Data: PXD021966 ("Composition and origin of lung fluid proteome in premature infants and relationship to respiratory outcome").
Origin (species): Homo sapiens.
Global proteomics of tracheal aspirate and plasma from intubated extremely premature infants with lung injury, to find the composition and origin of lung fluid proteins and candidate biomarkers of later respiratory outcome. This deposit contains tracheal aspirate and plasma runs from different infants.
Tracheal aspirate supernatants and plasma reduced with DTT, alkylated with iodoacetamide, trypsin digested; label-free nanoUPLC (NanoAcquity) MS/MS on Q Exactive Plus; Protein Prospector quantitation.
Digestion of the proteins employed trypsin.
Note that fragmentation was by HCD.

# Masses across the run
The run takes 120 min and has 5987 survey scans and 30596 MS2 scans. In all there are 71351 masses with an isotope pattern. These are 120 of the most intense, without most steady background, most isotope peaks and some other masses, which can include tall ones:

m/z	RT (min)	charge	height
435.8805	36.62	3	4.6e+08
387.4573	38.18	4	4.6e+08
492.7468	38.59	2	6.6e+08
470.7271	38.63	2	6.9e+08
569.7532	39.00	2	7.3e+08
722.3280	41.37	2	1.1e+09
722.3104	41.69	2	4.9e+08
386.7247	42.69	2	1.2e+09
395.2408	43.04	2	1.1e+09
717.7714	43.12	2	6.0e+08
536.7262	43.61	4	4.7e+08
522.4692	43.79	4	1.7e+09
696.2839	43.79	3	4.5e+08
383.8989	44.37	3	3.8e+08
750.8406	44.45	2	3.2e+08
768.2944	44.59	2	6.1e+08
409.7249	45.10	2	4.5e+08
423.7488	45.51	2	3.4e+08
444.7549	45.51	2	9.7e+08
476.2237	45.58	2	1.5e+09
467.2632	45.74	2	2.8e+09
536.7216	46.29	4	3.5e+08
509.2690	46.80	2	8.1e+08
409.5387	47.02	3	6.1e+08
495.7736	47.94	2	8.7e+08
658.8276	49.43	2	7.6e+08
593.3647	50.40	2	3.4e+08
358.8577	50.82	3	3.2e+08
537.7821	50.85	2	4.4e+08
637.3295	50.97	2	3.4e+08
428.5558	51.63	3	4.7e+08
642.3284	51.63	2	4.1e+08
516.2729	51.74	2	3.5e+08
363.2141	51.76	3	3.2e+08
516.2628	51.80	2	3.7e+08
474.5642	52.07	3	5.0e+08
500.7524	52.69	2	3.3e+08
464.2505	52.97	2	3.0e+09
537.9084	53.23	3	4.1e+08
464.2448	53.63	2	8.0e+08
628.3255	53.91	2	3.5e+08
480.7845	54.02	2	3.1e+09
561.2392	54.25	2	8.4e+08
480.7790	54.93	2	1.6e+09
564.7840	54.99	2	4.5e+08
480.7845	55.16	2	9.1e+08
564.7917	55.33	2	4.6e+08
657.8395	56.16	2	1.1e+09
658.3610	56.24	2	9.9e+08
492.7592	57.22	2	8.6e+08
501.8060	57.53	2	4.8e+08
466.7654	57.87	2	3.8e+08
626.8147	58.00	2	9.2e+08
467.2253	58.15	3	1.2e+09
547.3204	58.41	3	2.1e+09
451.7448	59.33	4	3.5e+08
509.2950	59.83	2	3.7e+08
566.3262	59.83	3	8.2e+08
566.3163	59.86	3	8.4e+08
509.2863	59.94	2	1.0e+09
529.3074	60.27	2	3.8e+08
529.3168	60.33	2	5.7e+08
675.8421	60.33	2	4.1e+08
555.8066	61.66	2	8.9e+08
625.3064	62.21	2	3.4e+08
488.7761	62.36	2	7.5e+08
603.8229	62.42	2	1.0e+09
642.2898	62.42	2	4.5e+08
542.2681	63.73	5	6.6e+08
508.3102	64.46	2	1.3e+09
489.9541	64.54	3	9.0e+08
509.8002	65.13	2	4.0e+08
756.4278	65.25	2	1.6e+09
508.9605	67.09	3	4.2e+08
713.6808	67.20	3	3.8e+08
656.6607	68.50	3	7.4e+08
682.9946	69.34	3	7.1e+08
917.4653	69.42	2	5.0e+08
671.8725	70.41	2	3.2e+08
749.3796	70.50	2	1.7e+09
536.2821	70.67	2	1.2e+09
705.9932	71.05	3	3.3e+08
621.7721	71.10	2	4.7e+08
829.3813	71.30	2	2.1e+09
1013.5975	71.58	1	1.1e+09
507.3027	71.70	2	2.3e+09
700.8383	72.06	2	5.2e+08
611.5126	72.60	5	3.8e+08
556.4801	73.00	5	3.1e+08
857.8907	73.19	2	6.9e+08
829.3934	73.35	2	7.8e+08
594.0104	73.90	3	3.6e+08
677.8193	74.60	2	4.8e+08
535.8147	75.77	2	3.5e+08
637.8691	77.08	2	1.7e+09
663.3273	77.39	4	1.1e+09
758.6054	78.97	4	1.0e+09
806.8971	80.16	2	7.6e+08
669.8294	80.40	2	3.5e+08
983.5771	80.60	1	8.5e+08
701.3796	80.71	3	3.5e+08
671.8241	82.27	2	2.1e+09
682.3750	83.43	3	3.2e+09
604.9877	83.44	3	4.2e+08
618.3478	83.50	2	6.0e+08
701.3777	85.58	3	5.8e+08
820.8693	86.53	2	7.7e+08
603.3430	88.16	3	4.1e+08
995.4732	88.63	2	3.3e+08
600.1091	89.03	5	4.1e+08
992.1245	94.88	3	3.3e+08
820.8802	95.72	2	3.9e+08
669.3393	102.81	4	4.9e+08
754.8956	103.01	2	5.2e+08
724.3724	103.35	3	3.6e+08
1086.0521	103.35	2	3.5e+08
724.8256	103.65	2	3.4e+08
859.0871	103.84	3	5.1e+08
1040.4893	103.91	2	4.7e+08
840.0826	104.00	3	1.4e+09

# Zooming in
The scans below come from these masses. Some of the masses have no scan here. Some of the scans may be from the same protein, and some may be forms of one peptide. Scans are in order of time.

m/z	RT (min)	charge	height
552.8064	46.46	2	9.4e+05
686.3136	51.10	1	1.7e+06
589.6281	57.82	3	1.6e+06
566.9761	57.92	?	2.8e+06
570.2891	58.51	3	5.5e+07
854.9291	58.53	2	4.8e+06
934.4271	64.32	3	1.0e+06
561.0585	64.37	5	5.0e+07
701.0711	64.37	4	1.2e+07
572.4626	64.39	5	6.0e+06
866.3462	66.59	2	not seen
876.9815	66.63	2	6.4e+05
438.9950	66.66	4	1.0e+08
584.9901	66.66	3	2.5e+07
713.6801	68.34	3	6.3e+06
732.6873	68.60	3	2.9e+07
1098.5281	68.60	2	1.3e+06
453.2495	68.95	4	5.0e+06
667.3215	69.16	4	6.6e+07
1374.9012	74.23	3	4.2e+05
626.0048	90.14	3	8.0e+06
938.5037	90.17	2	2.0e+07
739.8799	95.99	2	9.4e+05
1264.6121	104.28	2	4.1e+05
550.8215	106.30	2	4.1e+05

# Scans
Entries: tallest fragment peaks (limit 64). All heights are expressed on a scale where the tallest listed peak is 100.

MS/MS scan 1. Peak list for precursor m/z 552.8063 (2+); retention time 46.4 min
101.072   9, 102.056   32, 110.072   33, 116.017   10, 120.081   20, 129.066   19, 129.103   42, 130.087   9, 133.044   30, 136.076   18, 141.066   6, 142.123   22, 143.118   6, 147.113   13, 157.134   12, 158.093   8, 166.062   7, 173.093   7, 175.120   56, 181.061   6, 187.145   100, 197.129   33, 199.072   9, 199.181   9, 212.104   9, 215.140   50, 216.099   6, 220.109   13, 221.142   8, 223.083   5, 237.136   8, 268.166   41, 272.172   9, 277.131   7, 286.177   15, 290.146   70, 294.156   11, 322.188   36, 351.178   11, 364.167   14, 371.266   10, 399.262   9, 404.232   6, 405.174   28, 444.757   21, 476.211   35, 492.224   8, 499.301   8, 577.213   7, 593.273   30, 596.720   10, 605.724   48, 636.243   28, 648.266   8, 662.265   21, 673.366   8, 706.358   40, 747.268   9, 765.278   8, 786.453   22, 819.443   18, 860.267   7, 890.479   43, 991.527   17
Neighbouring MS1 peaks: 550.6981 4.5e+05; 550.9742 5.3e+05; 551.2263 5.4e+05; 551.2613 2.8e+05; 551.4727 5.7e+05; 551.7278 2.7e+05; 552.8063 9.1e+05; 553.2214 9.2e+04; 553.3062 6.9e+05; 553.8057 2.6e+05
Call: ITAIITQGC[Carbamidomethyl]K
Probability correct: 99%
Annotation:
| m/z | ion |
|---|---|
| 147.113 | y1 |
| 364.167 | y3 |
| 492.224 | y4 |
| 593.273 | y5 |
| 706.358 | y6 |
| 819.443 | y7 |
| 890.479 | y8 |
| 991.527 | y9 |
| 215.140 | b2 |
| 286.177 | b3 |
| 399.262 | b4 |
| 129.103 | y1-H2O |
| 130.087 | y1-NH3 |
| 197.129 | b2-H2O |
| 268.166 | b3-H2O |
| 187.145 | a2 |
| 371.266 | a4 |
| 101.072 | imm Q |
| 133.044 | imm C(cam) |

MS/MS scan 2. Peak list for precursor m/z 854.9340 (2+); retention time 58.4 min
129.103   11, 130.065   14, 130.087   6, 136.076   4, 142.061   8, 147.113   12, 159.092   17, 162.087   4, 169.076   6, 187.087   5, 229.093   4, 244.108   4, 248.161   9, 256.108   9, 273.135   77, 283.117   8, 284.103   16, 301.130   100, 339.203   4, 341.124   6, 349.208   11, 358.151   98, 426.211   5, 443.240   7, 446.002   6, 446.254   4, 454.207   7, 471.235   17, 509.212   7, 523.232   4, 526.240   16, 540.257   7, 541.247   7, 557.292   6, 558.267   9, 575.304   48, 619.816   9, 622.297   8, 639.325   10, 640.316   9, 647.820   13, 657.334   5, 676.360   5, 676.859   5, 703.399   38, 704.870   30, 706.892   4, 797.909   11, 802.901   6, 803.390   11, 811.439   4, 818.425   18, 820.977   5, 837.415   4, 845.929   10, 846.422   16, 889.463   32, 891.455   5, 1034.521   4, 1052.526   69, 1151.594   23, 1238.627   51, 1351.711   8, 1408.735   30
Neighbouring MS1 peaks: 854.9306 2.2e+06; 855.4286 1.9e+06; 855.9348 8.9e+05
Call: NWGLSVYADKPETTK
Probability correct: 99%
Annotation:
| m/z | ion |
|---|---|
| 147.113 | y1 |
| 248.161 | y2 |
| 349.208 | y3 |
| 575.304 | y5 |
| 703.399 | y6 |
| 818.425 | y7 |
| 889.463 | y8 |
| 1052.526 | y9 |
| 1151.594 | y10 |
| 1238.627 | y11 |
| 619.816 | y11++ |
| 1351.711 | y12 |
| 676.360 | y12++ |
| 1408.735 | y13 |
| 704.870 | y13++ |
| 797.909 | y14++ |
| 301.130 | b2 |
| 358.151 | b3 |
| 471.235 | b4 |
| 558.267 | b5 |
| 657.334 | b6 |
| 129.103 | y1-H2O |
| 130.087 | y1-NH3 |
| 557.292 | y5-H2O |
| 1034.521 | y9-H2O |
| 283.117 | b2-H2O |
| 284.103 | b2-NH3 |
| 341.124 | b3-NH3 |
| 454.207 | b4-NH3 |
| 540.257 | b5-H2O |
| 639.325 | b6-H2O |
| 640.316 | b6-NH3 |
| 273.135 | a2 |
| 443.240 | a4 |
| 845.929 | precursor-H2O++ |
| 846.422 | precursor-NH3++ |
| 244.108 | int. WG |
| 136.076 | imm Y |
| 159.092 | imm W |
| 676.859 | y12++ isotope |

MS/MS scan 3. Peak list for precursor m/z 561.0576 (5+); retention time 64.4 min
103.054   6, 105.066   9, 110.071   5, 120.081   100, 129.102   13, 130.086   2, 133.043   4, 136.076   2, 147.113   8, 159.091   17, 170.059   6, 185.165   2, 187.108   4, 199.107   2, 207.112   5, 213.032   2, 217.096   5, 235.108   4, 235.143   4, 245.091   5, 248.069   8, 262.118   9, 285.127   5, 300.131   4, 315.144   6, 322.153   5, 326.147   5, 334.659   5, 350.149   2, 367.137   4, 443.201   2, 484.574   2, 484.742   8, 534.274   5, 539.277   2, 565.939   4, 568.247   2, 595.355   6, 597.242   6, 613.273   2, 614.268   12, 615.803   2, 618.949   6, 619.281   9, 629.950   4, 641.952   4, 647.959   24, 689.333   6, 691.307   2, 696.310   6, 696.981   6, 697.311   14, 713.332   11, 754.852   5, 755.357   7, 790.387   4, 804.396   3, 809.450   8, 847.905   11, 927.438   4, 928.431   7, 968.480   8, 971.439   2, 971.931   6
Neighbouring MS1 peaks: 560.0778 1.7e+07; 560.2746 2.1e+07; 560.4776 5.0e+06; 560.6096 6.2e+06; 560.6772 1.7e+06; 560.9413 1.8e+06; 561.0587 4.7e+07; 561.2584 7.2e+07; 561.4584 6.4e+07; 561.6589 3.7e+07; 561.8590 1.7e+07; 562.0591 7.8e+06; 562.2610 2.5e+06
Call: WQQGNVFSC[Carbamidomethyl]SVMHEALHNHYTQK
Probability correct: 99%
Annotation:
| m/z | ion |
|---|---|
| 147.113 | y1 |
| 539.277 | y4 |
| 790.387 | y6 |
| 927.438 | y7 |
| 689.333 | y11++ |
| 754.852 | y12++ |
| 804.396 | y13++ |
| 847.905 | y14++ |
| 618.949 | y15+++ |
| 971.439 | y16++ |
| 647.959 | y16+++ |
| 696.981 | y17+++ |
| 315.144 | b2 |
| 443.201 | b3 |
| 614.268 | b5 |
| 713.332 | b6 |
| 129.102 | y1-H2O |
| 130.086 | y1-NH3 |
| 597.242 | b5-NH3 |
| 696.310 | b6-NH3 |
| 187.108 | int. SV |
| 207.112 | int. FS-CO |
| 217.096 | int. FS-H2O |
| 235.108 | int. FS |
| 248.069 | int. SC[Carbamidomethyl] |
| 300.131 | int. QGN |
| 110.071 | imm H |
| 120.081 | imm F |
| 133.043 | imm C(cam) |
| 136.076 | imm Y |
| 159.091 | imm W |
| 619.281 | y15+++ isotope |
| 755.357 | y12++ isotope |

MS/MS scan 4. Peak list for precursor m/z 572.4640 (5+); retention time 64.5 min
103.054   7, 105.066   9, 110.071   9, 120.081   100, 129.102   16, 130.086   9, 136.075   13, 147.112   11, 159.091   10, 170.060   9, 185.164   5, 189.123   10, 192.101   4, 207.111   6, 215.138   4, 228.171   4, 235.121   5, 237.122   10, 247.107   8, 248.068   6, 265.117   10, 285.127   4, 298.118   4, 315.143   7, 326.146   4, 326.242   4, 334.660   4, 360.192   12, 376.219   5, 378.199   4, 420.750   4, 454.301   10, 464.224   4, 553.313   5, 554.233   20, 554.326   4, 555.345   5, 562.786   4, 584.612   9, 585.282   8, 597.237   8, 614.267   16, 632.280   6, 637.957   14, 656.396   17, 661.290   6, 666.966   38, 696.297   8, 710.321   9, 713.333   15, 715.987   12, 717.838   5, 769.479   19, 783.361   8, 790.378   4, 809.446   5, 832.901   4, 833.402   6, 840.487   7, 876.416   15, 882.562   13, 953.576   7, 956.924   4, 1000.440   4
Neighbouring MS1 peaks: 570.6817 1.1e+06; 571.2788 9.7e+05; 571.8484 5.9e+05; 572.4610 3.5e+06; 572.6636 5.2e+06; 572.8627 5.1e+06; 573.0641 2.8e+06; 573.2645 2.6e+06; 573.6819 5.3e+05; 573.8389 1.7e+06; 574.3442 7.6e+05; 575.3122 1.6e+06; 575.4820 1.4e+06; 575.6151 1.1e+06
Compared with scan 3, the neutral mass is about 57.03 Da heavier. The peaks in common include that scan's b2, b5, b6, y1 and y6. Shifted by that mass, divided by the ion's charge: that scan's y11++ to 717.838, y12++ to 783.361, y13++ to 832.901, y14++ to 876.416, y15+++ to 637.957.
Call: WQQGNVFSC[Carbamidomethyl]SVMH[Carbamidomethyl]EALHNHYTQK
Probability correct: 50%
Could also be: WQQGNVFSC[Carbamidomethyl]SVMHE[Carbamidomethyl]ALHNHYTQK - 10%; WQQGNVFSC[Carbamidomethyl]SVMHEALH[Carbamidomethyl]NHYTQK - 5%; something else - 35%
Annotation for the first candidate:
| m/z | ion |
|---|---|
| 147.112 | y1 |
| 376.219 | y3 |
| 790.378 | y6 |
| 464.224 | y7++ |
| 717.838 | y11++ |
| 783.361 | y12++ |
| 832.901 | y13++ |
| 876.416 | y14++ |
| 584.612 | y14+++ |
| 637.957 | y15+++ |
| 666.966 | y16+++ |
| 715.987 | y17+++ |
| 315.143 | b2 |
| 614.267 | b5 |
| 713.333 | b6 |
| 129.102 | y1-H2O |
| 130.086 | y1-NH3 |
| 298.118 | b2-NH3 |
| 597.237 | b5-NH3 |
| 696.297 | b6-NH3 |
| 237.122 | int. YT-CO |
| 247.107 | int. YT-H2O |
| 248.068 | int. SC[Carbamidomethyl] |
| 265.117 | int. YT |
| 554.233 | int. VMH[Carbamidomethyl]E |
| 110.071 | imm H |
| 120.081 | imm F |
| 136.075 | imm Y |
| 159.091 | imm W |
| 833.402 | y13++ isotope |

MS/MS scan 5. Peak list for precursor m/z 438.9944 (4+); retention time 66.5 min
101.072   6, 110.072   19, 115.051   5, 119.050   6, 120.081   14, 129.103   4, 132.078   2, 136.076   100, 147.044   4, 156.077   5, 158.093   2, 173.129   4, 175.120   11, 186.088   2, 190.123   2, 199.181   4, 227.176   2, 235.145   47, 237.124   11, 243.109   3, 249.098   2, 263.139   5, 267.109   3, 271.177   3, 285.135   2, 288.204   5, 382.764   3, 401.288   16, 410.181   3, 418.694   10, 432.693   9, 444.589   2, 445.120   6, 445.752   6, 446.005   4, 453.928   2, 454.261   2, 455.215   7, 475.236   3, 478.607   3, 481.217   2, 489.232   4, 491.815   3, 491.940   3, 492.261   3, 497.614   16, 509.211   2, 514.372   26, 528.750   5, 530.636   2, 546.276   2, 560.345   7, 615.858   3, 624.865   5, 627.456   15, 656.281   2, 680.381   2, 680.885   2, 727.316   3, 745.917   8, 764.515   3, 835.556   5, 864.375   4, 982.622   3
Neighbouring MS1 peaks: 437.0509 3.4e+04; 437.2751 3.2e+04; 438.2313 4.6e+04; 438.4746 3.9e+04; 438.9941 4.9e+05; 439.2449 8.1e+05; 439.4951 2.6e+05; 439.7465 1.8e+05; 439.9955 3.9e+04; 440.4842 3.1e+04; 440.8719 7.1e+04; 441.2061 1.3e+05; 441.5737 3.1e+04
Call: YVGGQEHFAHLLILR
Probability correct: 99%
Annotation:
| m/z | ion |
|---|---|
| 175.120 | y1 |
| 288.204 | y2 |
| 401.288 | y3 |
| 514.372 | y4 |
| 627.456 | y5 |
| 764.515 | y6 |
| 382.764 | y6++ |
| 835.556 | y7 |
| 982.622 | y8 |
| 491.815 | y8++ |
| 560.345 | y9++ |
| 624.865 | y10++ |
| 478.607 | y12+++ |
| 745.917 | y13++ |
| 497.614 | y13+++ |
| 530.636 | y14+++ |
| 263.139 | b2 |
| 158.093 | y1-NH3 |
| 271.177 | y2-NH3 |
| 615.858 | y10-H2O++ |
| 680.381 | y11-NH3++ |
| 235.145 | a2 |
| 115.051 | int. GG |
| 186.088 | int. GQ |
| 199.181 | int. LL-CO |
| 227.176 | int. LL |
| 243.109 | int. GGQ |
| 249.098 | int. EH-H2O |
| 267.109 | int. EH |
| 285.135 | int. HF |
| 101.072 | imm Q |
| 110.072 | imm H |
| 120.081 | imm F |
| 136.076 | imm Y |
| 680.885 | y11-NH3++ isotope |

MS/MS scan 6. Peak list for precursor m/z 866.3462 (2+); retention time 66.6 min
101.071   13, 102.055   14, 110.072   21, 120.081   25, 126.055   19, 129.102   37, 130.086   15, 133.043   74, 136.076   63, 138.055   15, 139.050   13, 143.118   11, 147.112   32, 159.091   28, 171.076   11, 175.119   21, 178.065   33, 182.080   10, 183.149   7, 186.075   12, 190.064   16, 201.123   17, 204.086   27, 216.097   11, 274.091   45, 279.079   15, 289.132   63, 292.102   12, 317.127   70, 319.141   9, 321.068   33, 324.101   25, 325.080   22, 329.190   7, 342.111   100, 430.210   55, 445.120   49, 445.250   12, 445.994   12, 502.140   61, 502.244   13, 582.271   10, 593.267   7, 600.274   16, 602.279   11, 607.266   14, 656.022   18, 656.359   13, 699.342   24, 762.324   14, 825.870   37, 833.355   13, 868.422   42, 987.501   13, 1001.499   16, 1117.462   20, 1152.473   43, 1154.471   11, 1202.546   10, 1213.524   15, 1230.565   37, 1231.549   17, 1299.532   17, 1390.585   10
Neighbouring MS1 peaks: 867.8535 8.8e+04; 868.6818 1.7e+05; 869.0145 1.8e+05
Call: EGYLHVC[Carbamidomethyl]SNGLC[Carbamidomethyl]C[Carbamidomethyl]Y
Probability correct: 85%
Could also be: something else - 15%
Annotation:
| m/z | ion |
|---|---|
| 182.080 | y1 |
| 342.111 | y2 |
| 502.140 | y3 |
| 600.274 | b5 |
| 699.342 | b6 |
| 1117.462 | b10 |
| 1230.565 | b11 |
| 1390.585 | b12 |
| 324.101 | y2-H2O |
| 582.271 | b5-H2O |
| 1213.524 | b11-NH3 |
| 607.266 | b11-NH3++ |
| 102.055 | a1 |
| 110.072 | imm H |
| 133.043 | imm C(cam) |
| 136.076 | imm Y |

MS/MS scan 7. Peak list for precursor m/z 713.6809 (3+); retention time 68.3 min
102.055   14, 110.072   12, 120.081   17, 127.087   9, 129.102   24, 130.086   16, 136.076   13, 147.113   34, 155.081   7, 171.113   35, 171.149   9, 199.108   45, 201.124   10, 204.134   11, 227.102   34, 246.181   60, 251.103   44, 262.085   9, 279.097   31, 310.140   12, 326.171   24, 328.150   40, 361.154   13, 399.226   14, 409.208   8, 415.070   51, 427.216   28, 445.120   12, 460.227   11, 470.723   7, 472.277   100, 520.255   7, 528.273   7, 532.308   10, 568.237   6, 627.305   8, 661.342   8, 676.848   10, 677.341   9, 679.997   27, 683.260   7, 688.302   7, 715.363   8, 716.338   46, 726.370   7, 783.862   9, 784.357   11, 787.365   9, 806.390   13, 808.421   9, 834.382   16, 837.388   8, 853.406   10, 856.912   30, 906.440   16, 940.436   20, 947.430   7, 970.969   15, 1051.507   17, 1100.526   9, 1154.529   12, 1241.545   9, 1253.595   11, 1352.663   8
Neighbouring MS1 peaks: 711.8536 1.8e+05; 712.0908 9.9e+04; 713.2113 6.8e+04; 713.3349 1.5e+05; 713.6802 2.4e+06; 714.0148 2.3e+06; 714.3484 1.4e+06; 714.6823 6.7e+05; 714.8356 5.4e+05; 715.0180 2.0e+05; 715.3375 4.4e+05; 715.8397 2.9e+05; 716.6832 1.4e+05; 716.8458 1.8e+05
Call: TPEVTC[Carbamidomethyl]VVVDVSHEDPEVK
Probability correct: 99%
Annotation:
| m/z | ion |
|---|---|
| 147.113 | y1 |
| 246.181 | y2 |
| 472.277 | y4 |
| 716.338 | y6 |
| 853.406 | y7 |
| 940.436 | y8 |
| 470.723 | y8++ |
| 520.255 | y9++ |
| 1154.529 | y10 |
| 1253.595 | y11 |
| 627.305 | y11++ |
| 1352.663 | y12 |
| 676.848 | y12++ |
| 726.370 | y13++ |
| 806.390 | y14++ |
| 856.912 | y15++ |
| 906.440 | y16++ |
| 970.969 | y17++ |
| 679.997 | y18+++ |
| 199.108 | b2 |
| 328.150 | b3 |
| 427.216 | b4 |
| 528.273 | b5 |
| 688.302 | b6 |
| 787.365 | b7 |
| 1100.526 | b10 |
| 834.382 | b15++ |
| 947.430 | b17++ |
| 129.102 | y1-H2O |
| 130.086 | y1-NH3 |
| 310.140 | b3-H2O |
| 409.208 | b4-H2O |
| 171.113 | a2 |
| 399.226 | a4 |
| 201.124 | int. VT |
| 227.102 | int. PE |
| 262.085 | int. TC[Carbamidomethyl] |
| 326.171 | int. PEV |
| 361.154 | int. VTC[Carbamidomethyl] |
| 102.055 | imm E |
| 110.072 | imm H |

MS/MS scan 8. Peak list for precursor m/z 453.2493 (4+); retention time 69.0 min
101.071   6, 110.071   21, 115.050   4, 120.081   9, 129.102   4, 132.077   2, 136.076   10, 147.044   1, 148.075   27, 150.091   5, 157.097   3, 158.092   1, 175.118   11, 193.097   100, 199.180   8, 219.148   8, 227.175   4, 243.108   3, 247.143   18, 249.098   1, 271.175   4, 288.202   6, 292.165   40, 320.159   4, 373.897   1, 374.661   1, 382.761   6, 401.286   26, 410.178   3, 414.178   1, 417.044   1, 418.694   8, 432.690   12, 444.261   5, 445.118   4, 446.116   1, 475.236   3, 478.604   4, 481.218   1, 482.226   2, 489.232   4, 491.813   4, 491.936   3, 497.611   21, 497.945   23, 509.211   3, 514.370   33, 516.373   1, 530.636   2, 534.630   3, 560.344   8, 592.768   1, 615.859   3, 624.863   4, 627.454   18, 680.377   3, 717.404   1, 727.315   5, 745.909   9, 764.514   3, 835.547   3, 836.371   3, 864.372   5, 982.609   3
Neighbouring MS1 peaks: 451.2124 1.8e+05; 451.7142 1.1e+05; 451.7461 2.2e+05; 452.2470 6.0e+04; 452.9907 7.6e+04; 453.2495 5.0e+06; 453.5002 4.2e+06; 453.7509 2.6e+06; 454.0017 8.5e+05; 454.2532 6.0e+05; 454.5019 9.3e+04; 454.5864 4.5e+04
Relative to scan 5, the neutral mass is about 57.02 Da heavier. Shared peaks include that scan's y8, y8++, y9++, y10++, y12+++, y13++, y13+++ and y14+++. Shifted by that mass: that scan's b2 to 320.159.
Call: [Carbamidomethyl]-YVGGQEHFAHLLILR
Probability correct: 75%
Could also be: something else - 25%
Annotation:
| m/z | ion |
|---|---|
| 175.118 | y1 |
| 288.202 | y2 |
| 401.286 | y3 |
| 514.370 | y4 |
| 627.454 | y5 |
| 764.514 | y6 |
| 382.761 | y6++ |
| 835.547 | y7 |
| 982.609 | y8 |
| 491.813 | y8++ |
| 560.344 | y9++ |
| 373.897 | y9+++ |
| 624.863 | y10++ |
| 717.404 | y12++ |
| 478.604 | y12+++ |
| 745.909 | y13++ |
| 497.611 | y13+++ |
| 530.636 | y14+++ |
| 320.159 | b2 |
| 158.092 | y1-NH3 |
| 271.175 | y2-NH3 |
| 615.859 | y10-H2O++ |
| 680.377 | y11-NH3++ |
| 193.097 | a1 |
| 292.165 | a2 |
| 115.050 | int. GG |
| 129.102 | int. VG-CO |
| 157.097 | int. VG |
| 199.180 | int. LL-CO |
| 227.175 | int. LL |
| 243.108 | int. GGQ |
| 414.178 | int. EHF |
| 101.071 | imm Q |
| 110.071 | imm H |
| 120.081 | imm F |
| 136.076 | imm Y |
| 497.945 | y13+++ isotope |

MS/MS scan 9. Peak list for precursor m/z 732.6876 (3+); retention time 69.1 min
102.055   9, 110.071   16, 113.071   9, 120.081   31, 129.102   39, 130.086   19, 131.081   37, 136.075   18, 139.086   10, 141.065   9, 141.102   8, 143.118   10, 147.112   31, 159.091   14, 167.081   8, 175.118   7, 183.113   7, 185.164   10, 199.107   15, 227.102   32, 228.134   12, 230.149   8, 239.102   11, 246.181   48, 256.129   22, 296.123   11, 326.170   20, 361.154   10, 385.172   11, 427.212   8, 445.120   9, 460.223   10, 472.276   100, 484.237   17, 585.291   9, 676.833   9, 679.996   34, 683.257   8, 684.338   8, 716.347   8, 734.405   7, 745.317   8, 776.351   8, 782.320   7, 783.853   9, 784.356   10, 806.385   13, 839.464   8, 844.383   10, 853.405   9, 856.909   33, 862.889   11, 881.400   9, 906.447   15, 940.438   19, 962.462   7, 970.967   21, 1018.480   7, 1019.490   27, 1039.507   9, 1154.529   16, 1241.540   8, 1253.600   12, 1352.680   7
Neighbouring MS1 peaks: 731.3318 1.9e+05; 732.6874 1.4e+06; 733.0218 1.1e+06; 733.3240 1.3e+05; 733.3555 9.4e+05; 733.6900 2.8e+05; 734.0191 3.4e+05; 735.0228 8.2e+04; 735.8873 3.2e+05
Relative to scan 7, this peptide measures about 57.02 Da heavier. The peaks in common include that scan's y11, y12, y12++, y14++, y15++, y16++, y17++ and y18+++. Shifted by that mass: scan 7's b2 to 256.129, b3 to 385.172, b4 to 484.237, b5 to 585.291, b6 to 745.317.
Call: [Carbamidomethyl]-TPEVTC[Carbamidomethyl]VVVDVSHEDPEVK
Probability correct: 85%
Could also be: something else - 15%
Annotation:
| m/z | ion |
|---|---|
| 147.112 | y1 |
| 246.181 | y2 |
| 472.276 | y4 |
| 716.347 | y6 |
| 853.405 | y7 |
| 940.438 | y8 |
| 1039.507 | y9 |
| 1154.529 | y10 |
| 1253.600 | y11 |
| 1352.680 | y12 |
| 676.833 | y12++ |
| 806.385 | y14++ |
| 856.909 | y15++ |
| 906.447 | y16++ |
| 970.967 | y17++ |
| 1019.490 | y18++ |
| 679.996 | y18+++ |
| 256.129 | b2 |
| 385.172 | b3 |
| 484.237 | b4 |
| 585.291 | b5 |
| 745.317 | b6 |
| 844.383 | b7 |
| 862.889 | b15++ |
| 129.102 | y1-H2O |
| 130.086 | y1-NH3 |
| 962.462 | y17-NH3++ |
| 131.081 | a1 |
| 228.134 | a2 |
| 199.107 | int. PE-CO |
| 227.102 | int. PE |
| 326.170 | int. PEV |
| 361.154 | int. VTC[Carbamidomethyl] |
| 460.223 | int. VTC[Carbamidomethyl]V |
| 102.055 | imm E |
| 110.071 | imm H |

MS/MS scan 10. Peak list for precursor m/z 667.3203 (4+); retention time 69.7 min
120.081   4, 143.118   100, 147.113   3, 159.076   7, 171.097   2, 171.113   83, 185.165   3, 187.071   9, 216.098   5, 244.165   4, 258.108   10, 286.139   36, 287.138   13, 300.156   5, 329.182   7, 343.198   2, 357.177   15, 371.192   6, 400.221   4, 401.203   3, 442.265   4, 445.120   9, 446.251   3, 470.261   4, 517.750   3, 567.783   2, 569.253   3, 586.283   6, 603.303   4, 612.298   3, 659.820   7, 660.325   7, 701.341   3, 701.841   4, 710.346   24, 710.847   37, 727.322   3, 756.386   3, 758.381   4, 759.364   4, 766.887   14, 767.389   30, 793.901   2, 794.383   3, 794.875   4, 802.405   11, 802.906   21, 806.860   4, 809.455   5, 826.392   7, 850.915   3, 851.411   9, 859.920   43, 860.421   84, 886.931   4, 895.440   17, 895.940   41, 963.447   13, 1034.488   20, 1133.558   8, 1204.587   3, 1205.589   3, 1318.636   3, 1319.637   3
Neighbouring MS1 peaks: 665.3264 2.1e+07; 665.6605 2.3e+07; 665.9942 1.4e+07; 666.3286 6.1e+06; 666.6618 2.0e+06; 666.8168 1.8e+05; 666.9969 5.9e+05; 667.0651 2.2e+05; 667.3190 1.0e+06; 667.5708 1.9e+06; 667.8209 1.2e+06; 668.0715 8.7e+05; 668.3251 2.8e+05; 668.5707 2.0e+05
Call: unassigned

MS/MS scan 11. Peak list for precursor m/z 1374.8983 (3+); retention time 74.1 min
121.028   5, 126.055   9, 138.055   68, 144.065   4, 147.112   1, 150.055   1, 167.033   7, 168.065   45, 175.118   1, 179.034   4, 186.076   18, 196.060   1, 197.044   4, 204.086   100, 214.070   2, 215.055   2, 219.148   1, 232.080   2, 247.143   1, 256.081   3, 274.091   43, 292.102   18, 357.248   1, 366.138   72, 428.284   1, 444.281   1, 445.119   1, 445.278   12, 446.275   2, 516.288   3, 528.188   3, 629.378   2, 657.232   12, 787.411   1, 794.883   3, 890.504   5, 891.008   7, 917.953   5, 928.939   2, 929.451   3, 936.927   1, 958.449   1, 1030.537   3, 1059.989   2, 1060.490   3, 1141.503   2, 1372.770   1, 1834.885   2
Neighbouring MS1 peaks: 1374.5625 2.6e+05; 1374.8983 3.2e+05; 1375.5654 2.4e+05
Call: QDQC[Carbamidomethyl]IYN[Glycan:HexNAc4Hex5NeuAc2]TTYLNVQR with an M+2 precursor
Probability correct: 90%
Annotation:
| m/z | ion |
|---|---|
| 175.118 | y1 |
| 516.288 | y4 |
| 629.378 | y5 |
| 138.055 | oxonium HexNAc fragment |
| 144.065 | oxonium HexNAc fragment |
| 168.065 | oxonium HexNAc-2H2O |
| 186.076 | oxonium HexNAc-H2O |
| 204.086 | oxonium HexNAc |
| 274.091 | oxonium NeuAc-H2O |
| 292.102 | oxonium NeuAc |
| 366.138 | oxonium HexHexNAc |
| 528.188 | oxonium Hex2HexNAc |
| 657.232 | oxonium HexHexNAcNeuAc |
| 958.449 | Y0++ |
| 1059.989 | Y1++ |
| 1060.490 | Y1++ isotope |

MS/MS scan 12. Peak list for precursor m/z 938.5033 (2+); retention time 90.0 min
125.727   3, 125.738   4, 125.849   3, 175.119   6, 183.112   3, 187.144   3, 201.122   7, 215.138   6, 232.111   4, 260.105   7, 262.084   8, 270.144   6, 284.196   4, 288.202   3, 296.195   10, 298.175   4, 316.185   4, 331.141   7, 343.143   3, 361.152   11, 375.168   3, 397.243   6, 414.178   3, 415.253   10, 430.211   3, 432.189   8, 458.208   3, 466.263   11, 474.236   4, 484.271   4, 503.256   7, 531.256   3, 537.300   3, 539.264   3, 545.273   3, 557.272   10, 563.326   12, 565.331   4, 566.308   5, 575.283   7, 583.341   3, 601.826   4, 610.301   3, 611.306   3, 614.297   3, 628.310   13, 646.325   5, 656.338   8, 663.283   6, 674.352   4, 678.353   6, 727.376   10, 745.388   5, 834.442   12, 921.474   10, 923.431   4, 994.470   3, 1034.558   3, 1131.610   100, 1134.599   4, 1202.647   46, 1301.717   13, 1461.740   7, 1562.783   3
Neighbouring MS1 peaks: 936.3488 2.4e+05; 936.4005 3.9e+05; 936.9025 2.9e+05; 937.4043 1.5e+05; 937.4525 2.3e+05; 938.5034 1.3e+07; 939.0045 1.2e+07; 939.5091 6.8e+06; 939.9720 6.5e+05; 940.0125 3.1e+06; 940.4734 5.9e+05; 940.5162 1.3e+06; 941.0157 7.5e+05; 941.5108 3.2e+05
Call: VTLTC[Carbamidomethyl]VAPLSGVDFQLR
Probability correct: 99%
Annotation:
| m/z | ion |
|---|---|
| 175.119 | y1 |
| 288.202 | y2 |
| 563.326 | y4 |
| 678.353 | y5 |
| 834.442 | y7 |
| 921.474 | y8 |
| 1034.558 | y9 |
| 1131.610 | y10 |
| 566.308 | y10++ |
| 1202.647 | y11 |
| 601.826 | y11++ |
| 1301.717 | y12 |
| 1461.740 | y13 |
| 1562.783 | y14 |
| 201.122 | b2 |
| 415.253 | b4 |
| 575.283 | b5 |
| 674.352 | b6 |
| 745.388 | b7 |
| 183.112 | b2-H2O |
| 296.195 | b3-H2O |
| 397.243 | b4-H2O |
| 557.272 | b5-H2O |
| 656.338 | b6-H2O |
| 727.376 | b7-H2O |
| 187.144 | int. TL-CO |
| 215.138 | int. TL |
| 232.111 | int. C[Carbamidomethyl]V-CO |
| 260.105 | int. C[Carbamidomethyl]V |
| 262.084 | int. TC[Carbamidomethyl] |
| 298.175 | int. PLS |
| 316.185 | int. TLT |
| 331.141 | int. C[Carbamidomethyl]VA |
| 343.143 | int. TC[Carbamidomethyl]V-H2O |
| 361.152 | int. TC[Carbamidomethyl]V |
| 375.168 | int. LTC[Carbamidomethyl] |
| 432.189 | int. TC[Carbamidomethyl]VA |
| 474.236 | int. LTC[Carbamidomethyl]V |

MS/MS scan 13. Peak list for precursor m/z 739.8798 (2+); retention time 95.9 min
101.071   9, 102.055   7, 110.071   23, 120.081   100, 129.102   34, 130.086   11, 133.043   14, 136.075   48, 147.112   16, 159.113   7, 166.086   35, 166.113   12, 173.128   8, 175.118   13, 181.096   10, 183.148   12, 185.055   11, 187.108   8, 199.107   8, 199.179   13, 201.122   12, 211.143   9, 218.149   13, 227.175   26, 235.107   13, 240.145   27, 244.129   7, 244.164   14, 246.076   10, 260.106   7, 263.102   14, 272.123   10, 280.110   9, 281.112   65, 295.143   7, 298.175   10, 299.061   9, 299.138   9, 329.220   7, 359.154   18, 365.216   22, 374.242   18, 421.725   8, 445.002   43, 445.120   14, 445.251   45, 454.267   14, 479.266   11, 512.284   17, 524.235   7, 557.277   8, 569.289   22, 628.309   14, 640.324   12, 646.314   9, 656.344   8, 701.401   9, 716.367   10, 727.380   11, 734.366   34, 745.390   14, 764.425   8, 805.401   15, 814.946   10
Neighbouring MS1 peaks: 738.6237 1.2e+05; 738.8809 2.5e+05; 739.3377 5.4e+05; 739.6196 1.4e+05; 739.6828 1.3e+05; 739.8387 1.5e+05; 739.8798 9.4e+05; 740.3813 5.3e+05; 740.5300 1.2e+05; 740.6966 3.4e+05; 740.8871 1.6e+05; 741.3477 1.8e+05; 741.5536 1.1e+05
Compared with scan 12, the neutral mass is about 397.25 Da lighter. Recurring here: scan 12's b2 and b7. Moved by the same mass: scan 12's y5 to 281.112 (y2 here), y8 to 524.235 (y5 here), y10 to 734.366 (y7 here), y11 to 805.401 (y8 here).
Call: VTLTC[Carbamidomethyl]VAPLSGVDF
Probability correct: 90%
Annotation:
| m/z | ion |
|---|---|
| 166.086 | y1 |
| 281.112 | y2 |
| 524.235 | y5 |
| 734.366 | y7 |
| 805.401 | y8 |
| 201.122 | b2 |
| 745.390 | b7 |
| 263.102 | y2-H2O |
| 716.367 | y7-H2O |
| 557.277 | b5-H2O |
| 656.344 | b6-H2O |
| 727.380 | b7-H2O |
| 173.128 | a2 |
| 244.129 | int. SGV |
| 272.123 | int. GVD |
| 298.175 | int. PLS |
| 359.154 | int. SGVD |
| 454.267 | int. PLSGV |
| 569.289 | int. PLSGVD |
| 120.081 | imm F |
| 133.043 | imm C(cam) |

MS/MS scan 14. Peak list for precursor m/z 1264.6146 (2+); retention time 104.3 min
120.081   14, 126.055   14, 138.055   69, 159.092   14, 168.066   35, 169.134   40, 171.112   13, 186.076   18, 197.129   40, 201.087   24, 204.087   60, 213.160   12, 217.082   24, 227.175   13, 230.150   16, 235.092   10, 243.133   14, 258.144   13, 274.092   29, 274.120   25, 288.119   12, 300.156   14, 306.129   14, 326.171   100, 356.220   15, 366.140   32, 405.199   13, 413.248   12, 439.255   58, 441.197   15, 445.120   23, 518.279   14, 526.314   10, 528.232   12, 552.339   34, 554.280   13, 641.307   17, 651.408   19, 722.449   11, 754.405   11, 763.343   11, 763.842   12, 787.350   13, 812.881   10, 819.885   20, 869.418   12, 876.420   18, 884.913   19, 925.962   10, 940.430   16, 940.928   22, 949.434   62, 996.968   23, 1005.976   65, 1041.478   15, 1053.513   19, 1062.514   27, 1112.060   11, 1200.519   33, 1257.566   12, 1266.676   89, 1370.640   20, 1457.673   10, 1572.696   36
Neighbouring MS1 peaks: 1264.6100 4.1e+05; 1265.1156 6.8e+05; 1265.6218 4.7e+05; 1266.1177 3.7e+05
Call: SWVPH[Carbamidomethyl]TFESELSDPVELLVAES
Probability correct: 50%
Could also be: SWVPHTFE[Carbamidomethyl]SELSDPVELLVAES - 20%; something else - 30%
Annotation for the first candidate:
| m/z | ion |
|---|---|
| 235.092 | y2 |
| 306.129 | y3 |
| 405.199 | y4 |
| 518.279 | y5 |
| 274.120 | b2 |
| 1041.478 | b8 |
| 1370.640 | b11 |
| 1457.673 | b12 |
| 1572.696 | b13 |
| 884.913 | b15++ |
| 949.434 | b16++ |
| 1005.976 | b17++ |
| 1062.514 | b18++ |
| 1112.060 | b19++ |
| 217.082 | y2-H2O |
| 288.119 | y3-H2O |
| 940.430 | b16-H2O++ |
| 996.968 | b17-H2O++ |
| 1053.513 | b18-H2O++ |
| 300.156 | int. VAE |
| 326.171 | int. PVE |
| 356.220 | int. ELL |
| 439.255 | int. PVEL |
| 441.197 | int. DPVE |
| 552.339 | int. PVELL |
| 651.408 | int. PVELLV |
| 120.081 | imm F |
| 159.092 | imm W |
| 940.928 | b16-H2O++ isotope |

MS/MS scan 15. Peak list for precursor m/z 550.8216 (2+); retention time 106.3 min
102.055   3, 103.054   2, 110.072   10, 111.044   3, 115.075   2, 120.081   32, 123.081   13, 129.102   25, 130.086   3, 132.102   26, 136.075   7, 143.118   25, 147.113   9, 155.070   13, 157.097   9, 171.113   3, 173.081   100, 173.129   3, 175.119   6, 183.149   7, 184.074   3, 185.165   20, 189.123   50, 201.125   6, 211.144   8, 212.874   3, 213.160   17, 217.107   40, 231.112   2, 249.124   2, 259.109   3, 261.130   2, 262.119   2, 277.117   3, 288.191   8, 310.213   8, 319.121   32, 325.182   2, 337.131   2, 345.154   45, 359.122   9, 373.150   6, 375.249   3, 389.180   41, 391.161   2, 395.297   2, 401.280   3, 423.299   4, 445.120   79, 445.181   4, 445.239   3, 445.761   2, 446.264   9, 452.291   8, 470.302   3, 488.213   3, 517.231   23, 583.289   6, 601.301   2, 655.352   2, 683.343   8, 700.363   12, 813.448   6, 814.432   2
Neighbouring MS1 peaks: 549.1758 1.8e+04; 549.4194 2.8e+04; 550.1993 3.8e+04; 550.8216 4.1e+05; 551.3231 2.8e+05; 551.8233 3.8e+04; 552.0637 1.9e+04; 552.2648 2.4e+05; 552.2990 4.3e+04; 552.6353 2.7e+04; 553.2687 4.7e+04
Call: EFNPLVIVGL
Probability correct: 99%
Annotation:
| m/z | ion |
|---|---|
| 132.102 | y1 |
| 189.123 | y2 |
| 288.191 | y3 |
| 401.280 | y4 |
| 277.117 | b2 |
| 391.161 | b3 |
| 488.213 | b4 |
| 601.301 | b5 |
| 700.363 | b6 |
| 813.448 | b7 |
| 171.113 | y2-H2O |
| 259.109 | b2-H2O |
| 373.150 | b3-H2O |
| 583.289 | b5-H2O |
| 683.343 | b6-NH3 |
| 102.055 | a1 |
| 249.124 | a2 |
| 310.213 | int. PLV |
| 423.299 | int. PLVI |
| 120.081 | imm F |

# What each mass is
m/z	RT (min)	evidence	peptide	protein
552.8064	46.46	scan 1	ITAIITQGC[Carbamidomethyl]K	F5
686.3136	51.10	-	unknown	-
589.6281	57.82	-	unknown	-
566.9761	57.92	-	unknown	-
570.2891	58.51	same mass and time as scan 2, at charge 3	NWGLSVYADKPETTK	ORM1
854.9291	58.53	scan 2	NWGLSVYADKPETTK	ORM1
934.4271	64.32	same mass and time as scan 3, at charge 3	WQQGNVFSC[Carbamidomethyl]SVMHEALHNHYTQK	Immunoglobulin gamma-1 heavy chain (P0DOX5) (or a close relative)
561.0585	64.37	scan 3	WQQGNVFSC[Carbamidomethyl]SVMHEALHNHYTQK	Immunoglobulin gamma-1 heavy chain (P0DOX5) (or a close relative)
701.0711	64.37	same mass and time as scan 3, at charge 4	WQQGNVFSC[Carbamidomethyl]SVMHEALHNHYTQK	Immunoglobulin gamma-1 heavy chain (P0DOX5) (or a close relative)
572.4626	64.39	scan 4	WQQGNVFSC[Carbamidomethyl]SVMH[Carbamidomethyl]EALHNHYTQK (uncertain)	Immunoglobulin gamma-1 heavy chain (P0DOX5) (or a close relative), if the peptide is right
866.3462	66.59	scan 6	EGYLHVC[Carbamidomethyl]SNGLC[Carbamidomethyl]C[Carbamidomethyl]Y	BTD
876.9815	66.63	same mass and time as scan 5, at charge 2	YVGGQEHFAHLLILR	ORM1
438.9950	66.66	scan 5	YVGGQEHFAHLLILR	ORM1
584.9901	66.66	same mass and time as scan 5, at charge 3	YVGGQEHFAHLLILR	ORM1
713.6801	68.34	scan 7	TPEVTC[Carbamidomethyl]VVVDVSHEDPEVK	Immunoglobulin gamma-1 heavy chain (P0DOX5) (or a close relative)
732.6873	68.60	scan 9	[Carbamidomethyl]-TPEVTC[Carbamidomethyl]VVVDVSHEDPEVK	Immunoglobulin gamma-1 heavy chain (P0DOX5) (or a close relative)
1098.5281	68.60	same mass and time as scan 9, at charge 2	[Carbamidomethyl]-TPEVTC[Carbamidomethyl]VVVDVSHEDPEVK	Immunoglobulin gamma-1 heavy chain (P0DOX5) (or a close relative)
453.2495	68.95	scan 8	[Carbamidomethyl]-YVGGQEHFAHLLILR (uncertain)	ORM1, if the peptide is right
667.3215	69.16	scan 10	unknown	-
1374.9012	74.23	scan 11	QDQC[Carbamidomethyl]IYN[Glycan:HexNAc4Hex5NeuAc2]TTYLNVQR with an M+2 precursor	ORM1
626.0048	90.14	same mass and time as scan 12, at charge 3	VTLTC[Carbamidomethyl]VAPLSGVDFQLR	A1BG
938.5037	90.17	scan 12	VTLTC[Carbamidomethyl]VAPLSGVDFQLR	A1BG
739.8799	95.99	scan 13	VTLTC[Carbamidomethyl]VAPLSGVDF	A1BG
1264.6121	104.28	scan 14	SWVPH[Carbamidomethyl]TFESELSDPVELLVAES (uncertain)	A1BG, if the peptide is right
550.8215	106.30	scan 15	EFNPLVIVGL	F5

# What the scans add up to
- Scans 1 and 15: 2 peptides of Coagulation factor V (F5, P12259). These scans cover residues 1506-1515 and 2133-2142 of its 2224 residues.
- Scans 2, 5 and 11: 3 peptides of Alpha-1-acid glycoprotein 1 (ORM1, P02763). These scans cover residues 87-101, 109-123 and 139-153 of its 201 residues. Scan 8 may belong here too.
- Scans 3, 7 and 9: 2 peptides of Immunoglobulin gamma-1 heavy chain (P0DOX5). These scans cover residues 258-276 and 419-441 of its 449 residues. Each could also come from a close relative. Scan 4 may belong here too.
- Scans 12 and 13: 2 peptides of Alpha-1B-glycoprotein (A1BG, P04217). These scans cover residues 228-244 of its 495 residues. Scan 14 may belong here too.